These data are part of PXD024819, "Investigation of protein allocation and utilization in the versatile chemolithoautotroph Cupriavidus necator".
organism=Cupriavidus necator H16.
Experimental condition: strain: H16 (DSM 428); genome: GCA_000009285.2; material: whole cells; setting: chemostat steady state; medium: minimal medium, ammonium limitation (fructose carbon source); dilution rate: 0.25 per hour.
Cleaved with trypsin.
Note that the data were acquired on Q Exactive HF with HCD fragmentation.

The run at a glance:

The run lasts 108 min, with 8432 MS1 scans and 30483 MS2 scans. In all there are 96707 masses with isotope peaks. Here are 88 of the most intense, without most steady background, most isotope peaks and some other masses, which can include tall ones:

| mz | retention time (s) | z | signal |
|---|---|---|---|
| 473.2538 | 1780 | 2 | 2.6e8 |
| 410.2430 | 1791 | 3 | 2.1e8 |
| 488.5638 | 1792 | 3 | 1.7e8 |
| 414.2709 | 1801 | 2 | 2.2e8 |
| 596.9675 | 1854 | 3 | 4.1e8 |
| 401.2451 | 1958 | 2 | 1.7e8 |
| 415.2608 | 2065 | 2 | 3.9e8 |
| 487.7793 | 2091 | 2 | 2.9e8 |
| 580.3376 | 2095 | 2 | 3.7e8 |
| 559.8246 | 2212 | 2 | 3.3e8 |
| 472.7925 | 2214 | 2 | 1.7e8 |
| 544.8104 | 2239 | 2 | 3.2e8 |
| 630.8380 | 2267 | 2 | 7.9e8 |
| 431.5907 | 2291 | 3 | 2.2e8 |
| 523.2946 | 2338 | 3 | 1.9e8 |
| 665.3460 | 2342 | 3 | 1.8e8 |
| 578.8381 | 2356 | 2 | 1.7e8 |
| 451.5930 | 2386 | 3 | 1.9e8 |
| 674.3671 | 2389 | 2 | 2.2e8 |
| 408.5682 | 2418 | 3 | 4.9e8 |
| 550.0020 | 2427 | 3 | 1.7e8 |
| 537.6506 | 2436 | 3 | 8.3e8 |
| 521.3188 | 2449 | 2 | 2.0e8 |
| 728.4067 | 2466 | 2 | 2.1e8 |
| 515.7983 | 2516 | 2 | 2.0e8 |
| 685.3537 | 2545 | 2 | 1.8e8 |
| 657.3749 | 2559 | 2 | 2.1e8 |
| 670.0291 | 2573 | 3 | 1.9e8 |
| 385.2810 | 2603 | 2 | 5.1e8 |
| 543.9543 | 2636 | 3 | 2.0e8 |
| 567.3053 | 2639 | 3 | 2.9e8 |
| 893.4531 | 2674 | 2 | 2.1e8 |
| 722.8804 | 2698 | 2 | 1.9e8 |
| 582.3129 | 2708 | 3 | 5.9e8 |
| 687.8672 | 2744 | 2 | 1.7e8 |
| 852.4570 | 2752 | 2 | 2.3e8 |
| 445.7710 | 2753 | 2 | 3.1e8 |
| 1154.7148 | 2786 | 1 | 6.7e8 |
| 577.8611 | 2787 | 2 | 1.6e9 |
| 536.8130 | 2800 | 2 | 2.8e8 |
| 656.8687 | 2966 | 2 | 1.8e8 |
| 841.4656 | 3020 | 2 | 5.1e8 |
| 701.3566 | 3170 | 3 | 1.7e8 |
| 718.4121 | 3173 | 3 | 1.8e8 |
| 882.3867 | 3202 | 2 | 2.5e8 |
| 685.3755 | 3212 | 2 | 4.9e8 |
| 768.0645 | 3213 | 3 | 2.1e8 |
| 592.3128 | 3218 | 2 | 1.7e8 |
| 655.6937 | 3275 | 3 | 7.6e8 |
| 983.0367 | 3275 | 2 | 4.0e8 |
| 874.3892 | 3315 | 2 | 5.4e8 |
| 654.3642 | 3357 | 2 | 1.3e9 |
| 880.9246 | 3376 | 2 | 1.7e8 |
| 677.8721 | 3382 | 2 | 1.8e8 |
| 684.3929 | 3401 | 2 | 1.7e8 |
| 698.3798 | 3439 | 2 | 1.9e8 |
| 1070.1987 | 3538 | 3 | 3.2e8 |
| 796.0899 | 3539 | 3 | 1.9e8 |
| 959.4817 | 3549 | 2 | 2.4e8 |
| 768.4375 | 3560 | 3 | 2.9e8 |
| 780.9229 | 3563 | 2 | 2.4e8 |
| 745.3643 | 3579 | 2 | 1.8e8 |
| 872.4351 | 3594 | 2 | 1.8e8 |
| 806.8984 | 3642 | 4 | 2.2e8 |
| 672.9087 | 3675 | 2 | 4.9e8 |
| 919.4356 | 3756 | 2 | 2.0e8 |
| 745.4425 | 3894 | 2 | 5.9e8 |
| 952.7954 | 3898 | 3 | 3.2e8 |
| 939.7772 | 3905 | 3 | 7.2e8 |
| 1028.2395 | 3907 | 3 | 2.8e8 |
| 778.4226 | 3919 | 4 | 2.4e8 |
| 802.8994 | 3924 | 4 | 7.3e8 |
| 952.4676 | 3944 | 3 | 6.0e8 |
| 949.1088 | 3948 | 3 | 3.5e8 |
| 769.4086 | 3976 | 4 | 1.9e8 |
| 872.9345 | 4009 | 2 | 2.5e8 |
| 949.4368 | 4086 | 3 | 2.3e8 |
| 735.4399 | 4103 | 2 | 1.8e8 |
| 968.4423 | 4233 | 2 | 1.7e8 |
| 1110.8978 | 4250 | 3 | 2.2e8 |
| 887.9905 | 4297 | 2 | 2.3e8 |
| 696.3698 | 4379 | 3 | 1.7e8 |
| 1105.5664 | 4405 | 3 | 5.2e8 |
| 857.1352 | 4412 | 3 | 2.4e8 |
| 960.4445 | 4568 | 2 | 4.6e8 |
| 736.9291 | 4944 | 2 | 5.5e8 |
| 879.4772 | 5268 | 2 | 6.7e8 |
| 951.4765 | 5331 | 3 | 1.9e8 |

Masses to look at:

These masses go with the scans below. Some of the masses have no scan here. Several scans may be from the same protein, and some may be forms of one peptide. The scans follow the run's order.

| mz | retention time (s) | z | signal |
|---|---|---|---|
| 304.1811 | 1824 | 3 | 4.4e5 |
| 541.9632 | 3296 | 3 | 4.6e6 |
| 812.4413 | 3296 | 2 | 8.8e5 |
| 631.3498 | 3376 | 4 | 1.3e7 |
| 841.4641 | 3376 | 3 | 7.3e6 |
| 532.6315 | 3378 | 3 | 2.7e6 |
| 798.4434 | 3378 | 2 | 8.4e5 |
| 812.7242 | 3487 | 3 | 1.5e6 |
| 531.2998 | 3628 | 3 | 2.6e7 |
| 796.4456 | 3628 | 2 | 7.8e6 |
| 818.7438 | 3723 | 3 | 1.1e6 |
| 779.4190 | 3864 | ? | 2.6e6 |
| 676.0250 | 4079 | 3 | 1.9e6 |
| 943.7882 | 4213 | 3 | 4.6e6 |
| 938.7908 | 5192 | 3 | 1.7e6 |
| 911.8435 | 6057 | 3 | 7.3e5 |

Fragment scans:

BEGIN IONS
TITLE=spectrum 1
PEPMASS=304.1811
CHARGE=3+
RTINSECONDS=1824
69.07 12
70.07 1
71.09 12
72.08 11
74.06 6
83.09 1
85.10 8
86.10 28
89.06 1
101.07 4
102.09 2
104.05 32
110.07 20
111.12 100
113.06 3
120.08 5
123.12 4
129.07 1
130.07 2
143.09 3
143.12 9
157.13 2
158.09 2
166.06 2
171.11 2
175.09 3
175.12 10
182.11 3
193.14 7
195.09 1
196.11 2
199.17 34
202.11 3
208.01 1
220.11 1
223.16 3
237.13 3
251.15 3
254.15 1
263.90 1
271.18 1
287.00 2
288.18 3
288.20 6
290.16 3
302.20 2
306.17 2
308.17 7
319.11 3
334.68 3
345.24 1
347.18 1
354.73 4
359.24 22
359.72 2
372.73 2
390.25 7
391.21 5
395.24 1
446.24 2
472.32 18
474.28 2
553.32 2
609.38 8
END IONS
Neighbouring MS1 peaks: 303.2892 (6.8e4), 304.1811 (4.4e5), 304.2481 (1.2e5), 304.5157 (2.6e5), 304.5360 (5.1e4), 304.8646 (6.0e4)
What each peak is:
175.12 → y1 +R
288.20 → y2 +L
359.24 → y3 +A
472.32 → y4 +I
609.38 → y5 +H
354.73 → y6 2+ +V
390.25 → y7 2+ +A
220.11 → b4 2+
158.09 → y1-NH3
271.18 → y2-NH3
175.09 → a2
308.17 → int(AVH)
72.08 → V immonium
86.10 → L/I immonium
104.05 → M immonium
110.07 → H immonium
Interpretation: MAVHIALR
Chance of being right: 99%

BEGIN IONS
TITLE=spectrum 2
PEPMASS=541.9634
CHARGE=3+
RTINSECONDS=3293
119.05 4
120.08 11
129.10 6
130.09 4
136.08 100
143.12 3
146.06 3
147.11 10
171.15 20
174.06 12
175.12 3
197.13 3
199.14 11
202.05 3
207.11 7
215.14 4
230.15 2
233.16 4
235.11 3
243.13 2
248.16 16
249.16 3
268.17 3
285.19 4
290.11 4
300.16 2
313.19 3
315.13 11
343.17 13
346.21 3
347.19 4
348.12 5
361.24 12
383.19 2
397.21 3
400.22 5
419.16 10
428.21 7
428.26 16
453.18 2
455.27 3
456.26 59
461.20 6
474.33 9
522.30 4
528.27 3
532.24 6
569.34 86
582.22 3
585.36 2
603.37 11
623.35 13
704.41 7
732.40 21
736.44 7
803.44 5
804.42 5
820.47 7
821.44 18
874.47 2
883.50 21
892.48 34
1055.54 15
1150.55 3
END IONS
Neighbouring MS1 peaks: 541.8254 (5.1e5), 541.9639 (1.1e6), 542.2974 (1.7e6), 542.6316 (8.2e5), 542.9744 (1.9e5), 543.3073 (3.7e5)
What each peak is:
147.11 → y1 +K
248.16 → y2 +T
361.24 → y3 +L
474.33 → y4 +L
603.37 → y5 +E
821.44 → y6 +W(+31.99)
892.48 → y7 +A
1055.54 → y8 +Y
528.27 → y8 2+
343.17 → b3 +RDA
456.26 → b4 +I
569.34 → b5 +L
732.40 → b6 +Y
803.44 → b7 +A
1150.55 → b9 +W(+31.99)E
129.10 → y1-H2O
130.09 → y1-NH3
230.15 → y2-H2O
585.36 → y5-H2O
804.42 → y6-NH3
874.47 → y7-H2O
428.26 → a4
704.41 → a6
197.13 → int(LT-H2O)
207.11 → int(YA-CO)
215.14 → int(LT)
235.11 → int(YA)
243.13 → int(EL)
290.11 → int(AW(+31.99))
300.16 → int(DAI)
348.12 → int(W(+31.99)E)
419.16 → int(AW(+31.99)E)
453.18 → int(YAW(+31.99))
461.20 → int(W(+31.99)EL)
532.24 → int(AW(+31.99)EL)
582.22 → int(YAW(+31.99)E)
136.08 → Y immonium
Interpretation: RDAILYAW(+31.99)ELLTK
Chance of being right: 90%

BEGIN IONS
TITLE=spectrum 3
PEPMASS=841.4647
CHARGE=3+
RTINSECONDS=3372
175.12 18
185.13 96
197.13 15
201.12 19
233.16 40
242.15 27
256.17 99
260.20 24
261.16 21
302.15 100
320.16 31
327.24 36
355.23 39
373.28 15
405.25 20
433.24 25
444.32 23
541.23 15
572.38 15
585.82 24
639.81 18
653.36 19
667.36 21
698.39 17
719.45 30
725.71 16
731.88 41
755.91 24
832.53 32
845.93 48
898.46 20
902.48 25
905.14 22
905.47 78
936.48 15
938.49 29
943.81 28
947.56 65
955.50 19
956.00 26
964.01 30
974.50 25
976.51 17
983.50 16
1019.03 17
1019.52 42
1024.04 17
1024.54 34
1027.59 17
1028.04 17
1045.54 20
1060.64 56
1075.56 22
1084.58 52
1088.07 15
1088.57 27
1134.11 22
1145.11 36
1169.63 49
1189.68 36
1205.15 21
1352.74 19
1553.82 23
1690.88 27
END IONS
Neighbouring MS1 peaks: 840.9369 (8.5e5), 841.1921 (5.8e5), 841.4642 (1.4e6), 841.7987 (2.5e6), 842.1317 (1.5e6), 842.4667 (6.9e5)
What each peak is:
260.20 → y2 +IK
373.28 → y3 +L
444.32 → y4 +A
572.38 → y5 +Q
719.45 → y6 +F
832.53 → y7 +L
947.56 → y8 +D
1060.64 → y9 +I
1189.68 → y10 +E
1352.74 → y11 +Y
1553.82 → y13 +SN
964.01 → y16 2+ +HVH
1028.04 → y17 2+ +Q
1084.58 → y18 2+ +L
1134.11 → y19 2+ +V
1169.63 → y20 2+ +A
1205.15 → y21 2+ +A
185.13 → b2 +IA
256.17 → b3 +A
355.23 → b4 +V
585.82 → b11 2+
667.36 → b12 2+ +Y
731.88 → b13 2+ +E
845.93 → b15 2+ +ID
902.48 → b16 2+ +L
1075.56 → b19 2+ +FQA
1019.03 → y17-H2O 2+
1019.52 → y17-NH3 2+
327.24 → a4
233.16 → int(LF-CO)
242.15 → int(LQ)
261.16 → int(LF)
Interpretation: IAAVLQHVHSNYEIDLFQALIK
Chance of being right: 99%

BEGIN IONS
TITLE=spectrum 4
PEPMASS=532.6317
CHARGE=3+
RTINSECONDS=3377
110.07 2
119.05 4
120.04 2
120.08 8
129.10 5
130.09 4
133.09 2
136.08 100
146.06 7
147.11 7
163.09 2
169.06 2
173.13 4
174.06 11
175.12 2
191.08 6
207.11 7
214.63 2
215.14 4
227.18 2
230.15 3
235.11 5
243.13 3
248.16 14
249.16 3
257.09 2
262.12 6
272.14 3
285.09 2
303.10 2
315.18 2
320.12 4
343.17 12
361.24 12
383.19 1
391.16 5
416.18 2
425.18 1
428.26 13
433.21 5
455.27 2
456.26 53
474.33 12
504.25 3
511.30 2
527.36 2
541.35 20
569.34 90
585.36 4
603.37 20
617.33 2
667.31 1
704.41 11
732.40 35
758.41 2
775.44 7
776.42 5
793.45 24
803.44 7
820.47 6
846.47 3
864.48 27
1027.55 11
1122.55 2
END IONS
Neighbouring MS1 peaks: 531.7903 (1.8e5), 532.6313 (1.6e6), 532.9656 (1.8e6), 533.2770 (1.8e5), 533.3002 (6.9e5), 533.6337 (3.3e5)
Relative to scan 2, the neutral mass is about 28.00 Da lighter. Shared peaks include scan 2's b5, b6, b7, y1, y2, y3, y4 and y5. Shifted by that mass: that scan's b9 to 1122.55, y6 to 793.45, y7 to 864.48, y8 to 1027.55.
What each peak is:
147.11 → y1 +K
248.16 → y2 +T
361.24 → y3 +L
474.33 → y4 +L
603.37 → y5 +E
793.45 → y6 +W(+3.99)
864.48 → y7 +A
1027.55 → y8 +Y
272.14 → b2 +RD
343.17 → b3 +A
456.26 → b4 +I
569.34 → b5 +L
732.40 → b6 +Y
803.44 → b7 +A
1122.55 → b9 +W(+3.99)E
129.10 → y1-H2O
130.09 → y1-NH3
230.15 → y2-H2O
585.36 → y5-H2O
776.42 → y6-NH3
846.47 → y7-H2O
163.09 → b3-H2O 2+
315.18 → a3
428.26 → a4
541.35 → a5
704.41 → a6
775.44 → a7
207.11 → int(YA-CO)
215.14 → int(LT)
227.18 → int(IL)
235.11 → int(YA)
243.13 → int(EL)
262.12 → int(AW(+3.99))
320.12 → int(W(+3.99)E)
391.16 → int(AW(+3.99)E)
425.18 → int(YAW(+3.99))
433.21 → int(W(+3.99)EL)
504.25 → int(AW(+3.99)EL)
136.08 → Y immonium
Interpretation: RDAILYAW(+3.99)ELLTK
Chance of being right: 90%

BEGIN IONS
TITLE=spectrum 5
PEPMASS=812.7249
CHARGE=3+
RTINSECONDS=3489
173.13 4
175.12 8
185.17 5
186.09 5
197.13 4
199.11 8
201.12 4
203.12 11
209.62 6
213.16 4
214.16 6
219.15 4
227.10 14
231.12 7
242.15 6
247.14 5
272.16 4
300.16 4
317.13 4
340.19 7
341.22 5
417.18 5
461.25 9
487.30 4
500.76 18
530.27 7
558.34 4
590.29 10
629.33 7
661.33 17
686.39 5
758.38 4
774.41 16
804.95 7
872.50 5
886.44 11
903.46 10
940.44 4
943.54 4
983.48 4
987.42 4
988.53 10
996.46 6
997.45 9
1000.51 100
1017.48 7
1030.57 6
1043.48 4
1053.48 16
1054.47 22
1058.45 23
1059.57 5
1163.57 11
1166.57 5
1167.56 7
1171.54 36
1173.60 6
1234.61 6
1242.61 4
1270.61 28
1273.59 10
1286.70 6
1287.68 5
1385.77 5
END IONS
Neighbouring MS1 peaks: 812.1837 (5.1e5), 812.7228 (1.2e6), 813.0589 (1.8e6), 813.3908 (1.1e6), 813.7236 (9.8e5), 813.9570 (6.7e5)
What each peak is:
175.12 → y1 +R
461.25 → y4 +AQS
590.29 → y5 +E
661.33 → y6 +A
774.41 → y7 +L
903.46 → y8 +E
1000.51 → y9 +P
500.76 → y9 2+
1163.57 → y10 +Y
1234.61 → y11 +A
231.12 → b2 +MV
417.18 → b4 +AD
530.27 → b5 +L
629.33 → b6 +V
758.38 → b7 +E
886.44 → b8 +Q
1017.48 → b9 +M
1273.59 → b12 +GQA
983.48 → y9-NH3
203.12 → a2
185.17 → int(LV-CO)
186.09 → int(GQ)
199.11 → int(PE-CO)
213.16 → int(LV)
227.10 → int(PE)
300.16 → int(ADL)
317.13 → int(QMG)
340.19 → int(PEL)
Interpretation: MVADLVEQMGQAYPELAEAQSR
Chance of being right: 99%

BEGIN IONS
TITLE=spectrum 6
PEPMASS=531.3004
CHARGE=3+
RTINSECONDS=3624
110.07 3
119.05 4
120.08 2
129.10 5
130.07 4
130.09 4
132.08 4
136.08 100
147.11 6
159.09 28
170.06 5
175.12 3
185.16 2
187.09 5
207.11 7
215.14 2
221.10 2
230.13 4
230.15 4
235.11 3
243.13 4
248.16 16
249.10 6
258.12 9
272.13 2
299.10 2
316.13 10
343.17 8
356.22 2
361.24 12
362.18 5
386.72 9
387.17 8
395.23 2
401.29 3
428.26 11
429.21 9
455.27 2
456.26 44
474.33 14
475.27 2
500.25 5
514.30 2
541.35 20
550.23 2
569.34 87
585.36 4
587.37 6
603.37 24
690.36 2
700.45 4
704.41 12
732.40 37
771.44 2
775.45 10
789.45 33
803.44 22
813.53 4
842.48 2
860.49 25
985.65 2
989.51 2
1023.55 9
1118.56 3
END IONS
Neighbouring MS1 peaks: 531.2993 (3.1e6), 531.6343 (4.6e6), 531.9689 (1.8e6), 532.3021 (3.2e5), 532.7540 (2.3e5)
Against scan 4, this peptide measures about 3.99 Da lighter. Recurring here: scan 4's b5, b6, b7, y1, y2, y3, y4 and y5. Shifted by that mass: scan 4's b9 to 1118.56, y6 to 789.45, y7 to 860.49, y8 to 1023.55.
What each peak is:
147.11 → y1 +K
248.16 → y2 +T
361.24 → y3 +L
474.33 → y4 +L
603.37 → y5 +E
789.45 → y6 +W
395.23 → y6 2+
860.49 → y7 +A
1023.55 → y8 +Y
272.13 → b2 +RD
343.17 → b3 +A
456.26 → b4 +I
569.34 → b5 +L
732.40 → b6 +Y
803.44 → b7 +A
1118.56 → b9 +WE
129.10 → y1-H2O
130.09 → y1-NH3
230.15 → y2-H2O
585.36 → y5-H2O
771.44 → y6-H2O
386.72 → y6-NH3 2+
842.48 → y7-H2O
428.26 → a4
541.35 → a5
704.41 → a6
775.45 → a7
207.11 → int(YA-CO)
215.14 → int(LT)
230.13 → int(AW-CO)
235.11 → int(YA)
243.13 → int(EL)
258.12 → int(AW)
316.13 → int(WE)
356.22 → int(ELL)
387.17 → int(AWE)
429.21 → int(WEL)
500.25 → int(AWEL)
550.23 → int(YAWE)
136.08 → Y immonium
159.09 → W immonium
Interpretation: RDAILYAWELLTK
Chance of being right: 99%

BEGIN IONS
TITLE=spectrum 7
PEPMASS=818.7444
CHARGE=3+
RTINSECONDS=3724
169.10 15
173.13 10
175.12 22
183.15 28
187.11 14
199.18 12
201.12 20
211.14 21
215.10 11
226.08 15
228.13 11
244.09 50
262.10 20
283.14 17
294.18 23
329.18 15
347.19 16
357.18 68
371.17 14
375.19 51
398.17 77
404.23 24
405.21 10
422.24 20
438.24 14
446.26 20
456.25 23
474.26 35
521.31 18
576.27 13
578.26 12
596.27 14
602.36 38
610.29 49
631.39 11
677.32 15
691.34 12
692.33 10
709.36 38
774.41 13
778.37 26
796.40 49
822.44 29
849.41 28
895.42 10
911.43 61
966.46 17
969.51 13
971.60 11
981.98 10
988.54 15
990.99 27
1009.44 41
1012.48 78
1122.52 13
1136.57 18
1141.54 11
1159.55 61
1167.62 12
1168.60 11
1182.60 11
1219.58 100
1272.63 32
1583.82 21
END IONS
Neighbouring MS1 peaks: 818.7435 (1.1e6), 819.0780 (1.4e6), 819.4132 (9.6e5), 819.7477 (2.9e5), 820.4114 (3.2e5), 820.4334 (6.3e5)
What each peak is:
294.18 → y2 +FK
422.24 → y3 +Q
521.31 → y4 +V
796.40 → y7 +SGM
911.43 → y8 +N(+0.98)
1012.48 → y9 +T
1159.55 → y10 +F
1272.63 → y11 +L
1583.82 → y14 +PTL
990.99 → y18 2+
262.10 → b3 +SSS
375.19 → b4 +L
474.26 → b5 +V
1182.60 → b12
404.23 → y3-H2O
405.21 → y3-NH3
1141.54 → y10-H2O
981.98 → y18-H2O 2+
244.09 → b3-H2O
357.18 → b4-H2O
456.25 → b5-H2O
347.19 → a4
446.26 → a5
169.10 → int(PA)
173.13 → int(SL-CO)
201.12 → int(SL)
228.13 → int(VQ)
283.14 → int(PAN)
398.17 → int(PAND)
596.27 → int(PANDPT)
Interpretation: SSSLVPANDPTLLFTN(+0.98)SGMVQFK
Chance of being right: 99%

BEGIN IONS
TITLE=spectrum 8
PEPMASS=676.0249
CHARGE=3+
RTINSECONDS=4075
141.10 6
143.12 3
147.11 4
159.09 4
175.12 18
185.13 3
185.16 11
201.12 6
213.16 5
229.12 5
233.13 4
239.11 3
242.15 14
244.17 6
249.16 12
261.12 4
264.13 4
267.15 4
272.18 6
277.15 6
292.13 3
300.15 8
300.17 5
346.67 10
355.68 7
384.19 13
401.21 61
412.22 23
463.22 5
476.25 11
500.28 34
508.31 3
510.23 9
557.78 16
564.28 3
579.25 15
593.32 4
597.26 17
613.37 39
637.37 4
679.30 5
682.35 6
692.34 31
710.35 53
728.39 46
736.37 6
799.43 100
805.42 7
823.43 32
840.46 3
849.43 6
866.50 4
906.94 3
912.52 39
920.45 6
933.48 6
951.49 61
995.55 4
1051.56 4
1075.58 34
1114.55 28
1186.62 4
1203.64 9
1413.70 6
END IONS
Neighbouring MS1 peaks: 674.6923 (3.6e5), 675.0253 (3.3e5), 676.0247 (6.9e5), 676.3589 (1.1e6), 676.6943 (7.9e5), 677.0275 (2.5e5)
What each peak is:
175.12 → y1 +R
401.21 → y3 +PE
500.28 → y4 +V
613.37 → y5 +L
728.39 → y6 +D
799.43 → y7 +A
912.52 → y8 +I
1075.58 → y9 +Y
1203.64 → y10 +Q
239.11 → b2 +HT
510.23 → b5 +EAA
597.26 → b6 +S
710.35 → b7 +L
355.68 → b7 2+
823.43 → b8 +L
412.22 → b8 2+
951.49 → b9 +Q
476.25 → b9 2+
1114.55 → b10 +Y
557.78 → b10 2+
1413.70 → b13 +IAD
384.19 → y3-NH3
593.32 → y10-H2O 2+
579.25 → b6-H2O
692.34 → b7-H2O
346.67 → b7-H2O 2+
805.42 → b8-H2O
933.48 → b9-H2O
682.35 → a7
185.13 → int(IA)
185.16 → int(LV-CO)
201.12 → int(SL)
213.16 → int(LV)
229.12 → int(DL)
242.15 → int(LQ)
249.16 → int(YI-CO)
264.13 → int(QY-CO)
277.15 → int(YI)
292.13 → int(QY)
300.15 → int(IAD)
463.22 → int(YIAD)
Interpretation: HTEAASLLQYIADLVPER
Chance of being right: 99%

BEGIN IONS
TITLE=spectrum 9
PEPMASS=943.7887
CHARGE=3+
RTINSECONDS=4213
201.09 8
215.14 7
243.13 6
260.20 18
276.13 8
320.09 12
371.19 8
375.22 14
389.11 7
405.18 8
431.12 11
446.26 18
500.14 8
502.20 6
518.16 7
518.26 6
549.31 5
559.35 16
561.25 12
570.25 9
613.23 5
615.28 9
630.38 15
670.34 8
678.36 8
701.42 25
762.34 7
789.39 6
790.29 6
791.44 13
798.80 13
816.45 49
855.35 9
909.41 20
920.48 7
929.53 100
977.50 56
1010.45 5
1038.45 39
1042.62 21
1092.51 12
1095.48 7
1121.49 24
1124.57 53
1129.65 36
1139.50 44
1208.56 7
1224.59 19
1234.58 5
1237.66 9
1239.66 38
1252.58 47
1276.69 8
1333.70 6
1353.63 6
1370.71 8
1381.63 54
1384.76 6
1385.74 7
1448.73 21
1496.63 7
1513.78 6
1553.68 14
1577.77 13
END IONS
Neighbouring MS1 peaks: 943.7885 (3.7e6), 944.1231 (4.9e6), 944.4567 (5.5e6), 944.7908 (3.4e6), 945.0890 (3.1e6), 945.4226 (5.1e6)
What each peak is:
260.20 → y2 +LK
375.22 → y3 +D
446.26 → y4 +A
559.35 → y5 +L
630.38 → y6 +A
701.42 → y7 +A
816.45 → y8 +D
929.53 → y9 +L
1042.62 → y10 +I
1129.65 → y11 +S
1276.69 → y12 +M(+15.99)
1333.70 → y13 +G
1448.73 → y14 +N(+0.98)
1577.77 → y15 +E
789.39 → y15 2+
201.09 → b2 +AE
615.28 → b5 +EER
762.34 → b6 +F
909.41 → b7 +F
1038.45 → b8 +E
1139.50 → b9 +T
570.25 → b9 2+
1252.58 → b10 +I
1381.63 → b11 +E
1553.68 → b13 +N(+0.98)G
1513.78 → y15-CH4SO
1121.49 → b9-H2O
561.25 → b9-H2O 2+
1234.58 → b10-H2O
1010.45 → a8
1224.59 → a10
1353.63 → a11
215.14 → int(TI)
243.13 → int(IE)
320.09 → int(N(+0.98)GM(+15.99))
371.19 → int(LDAA)
405.18 → int(GM(+15.99)SI)
Interpretation: AEEERFFETIEN(+0.98)GM(+15.99)SILDAALADLK
Chance of being right: 98%

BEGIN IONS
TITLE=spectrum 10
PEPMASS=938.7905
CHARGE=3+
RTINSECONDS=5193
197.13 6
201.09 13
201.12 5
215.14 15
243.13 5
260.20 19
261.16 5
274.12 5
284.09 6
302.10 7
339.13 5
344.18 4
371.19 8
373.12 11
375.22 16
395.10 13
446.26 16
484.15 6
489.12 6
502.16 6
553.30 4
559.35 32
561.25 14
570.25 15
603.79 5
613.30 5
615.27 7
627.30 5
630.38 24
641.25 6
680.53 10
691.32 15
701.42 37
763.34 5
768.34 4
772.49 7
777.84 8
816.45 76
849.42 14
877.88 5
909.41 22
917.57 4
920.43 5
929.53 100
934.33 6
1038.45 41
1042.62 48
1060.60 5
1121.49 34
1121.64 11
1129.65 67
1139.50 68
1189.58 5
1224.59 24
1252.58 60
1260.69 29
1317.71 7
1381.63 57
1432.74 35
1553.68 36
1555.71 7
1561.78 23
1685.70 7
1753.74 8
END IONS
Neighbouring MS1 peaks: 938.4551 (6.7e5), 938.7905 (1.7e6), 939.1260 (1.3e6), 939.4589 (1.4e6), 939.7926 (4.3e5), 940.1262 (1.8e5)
What each peak is:
260.20 → y2 +LK
375.22 → y3 +D
446.26 → y4 +A
559.35 → y5 +L
630.38 → y6 +A
701.42 → y7 +A
816.45 → y8 +D
929.53 → y9 +L
1042.62 → y10 +I
1129.65 → y11 +S
1260.69 → y12 +M
1317.71 → y13 +G
1432.74 → y14 +N(+0.98)
1561.78 → y15 +E
201.09 → b2 +AE
615.27 → b5 +EER
909.41 → b7 +FF
1038.45 → b8 +E
1139.50 → b9 +T
570.25 → b9 2+
1252.58 → b10 +I
1381.63 → b11 +E
691.32 → b11 2+
1553.68 → b13 +N(+0.98)G
1121.49 → b9-H2O
561.25 → b9-H2O 2+
768.34 → b13-H2O 2+
1753.74 → b15-H2O
1224.59 → a10
197.13 → int(TI-H2O)
201.12 → int(SI)
215.14 → int(TI)
243.13 → int(IE)
284.09 → int(EN(+0.98)G-H2O)
302.10 → int(EN(+0.98)G)
344.18 → int(ETI)
371.19 → int(LDAA)
Interpretation: AEEERFFETIEN(+0.98)GMSILDAALADLK picked at isotope +1
Chance of being right: 90%

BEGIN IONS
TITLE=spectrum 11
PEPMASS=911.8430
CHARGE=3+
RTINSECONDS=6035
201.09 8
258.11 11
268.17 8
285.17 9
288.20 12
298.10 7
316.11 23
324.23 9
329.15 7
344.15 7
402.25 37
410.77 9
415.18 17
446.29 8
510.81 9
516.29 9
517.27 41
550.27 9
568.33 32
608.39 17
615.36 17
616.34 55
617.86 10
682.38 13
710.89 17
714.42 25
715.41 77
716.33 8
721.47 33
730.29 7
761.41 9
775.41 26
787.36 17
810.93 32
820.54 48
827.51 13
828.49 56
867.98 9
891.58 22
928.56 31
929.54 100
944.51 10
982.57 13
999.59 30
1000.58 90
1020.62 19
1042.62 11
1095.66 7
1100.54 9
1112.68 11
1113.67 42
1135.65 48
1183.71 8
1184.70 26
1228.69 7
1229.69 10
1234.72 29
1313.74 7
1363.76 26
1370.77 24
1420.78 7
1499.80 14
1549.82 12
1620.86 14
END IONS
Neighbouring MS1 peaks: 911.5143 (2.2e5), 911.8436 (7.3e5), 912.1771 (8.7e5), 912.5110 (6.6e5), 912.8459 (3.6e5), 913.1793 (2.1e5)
What each peak is: nothing assigned
Interpretation: not identified

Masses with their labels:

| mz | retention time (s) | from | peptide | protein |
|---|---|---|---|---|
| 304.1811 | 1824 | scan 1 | MAVHIALR | Glutathione transferase GstA (A0A367PK95) |
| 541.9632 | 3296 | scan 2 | RDAILYAW(+31.99)ELLTK | alaS |
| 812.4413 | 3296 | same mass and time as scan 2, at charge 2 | RDAILYAW(+31.99)ELLTK | alaS |
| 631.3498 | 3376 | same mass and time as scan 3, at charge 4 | IAAVLQHVHSNYEIDLFQALIK | alaS |
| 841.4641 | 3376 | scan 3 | IAAVLQHVHSNYEIDLFQALIK | alaS |
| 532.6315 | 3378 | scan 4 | RDAILYAW(+3.99)ELLTK | alaS |
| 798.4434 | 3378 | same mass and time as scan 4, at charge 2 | RDAILYAW(+3.99)ELLTK | alaS |
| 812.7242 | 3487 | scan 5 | MVADLVEQMGQAYPELAEAQSR | alaS |
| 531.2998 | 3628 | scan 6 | RDAILYAWELLTK | alaS |
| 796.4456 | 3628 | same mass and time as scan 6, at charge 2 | RDAILYAWELLTK | alaS |
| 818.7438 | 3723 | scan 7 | SSSLVPANDPTLLFTN(+0.98)SGMVQFK | alaS |
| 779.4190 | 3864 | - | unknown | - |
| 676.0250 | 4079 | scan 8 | HTEAASLLQYIADLVPER | Glutathione transferase GstA (A0A367PK95) |
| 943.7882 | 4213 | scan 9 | AEEERFFETIEN(+0.98)GM(+15.99)SILDAALADLK | alaS |
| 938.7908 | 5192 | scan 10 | AEEERFFETIEN(+0.98)GMSILDAALADLK picked at isotope +1 | alaS |
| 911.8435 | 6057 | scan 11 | unknown | - |

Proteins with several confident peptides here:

- Scans 1 and 8: 2 peptides of Glutathione transferase GstA (DDK22_13425, A0A367PK95). These scans cover residues 12-19 and 67-84 of its 208 residues.
- Scans 2, 3, 4, 5, 6, 7, 9 and 10: 5 peptides of Alanine--tRNA ligase (alaS, Q0K823). These scans cover residues 24-46, 103-115, 240-261, 330-351 and 358-382 of its 874 residues.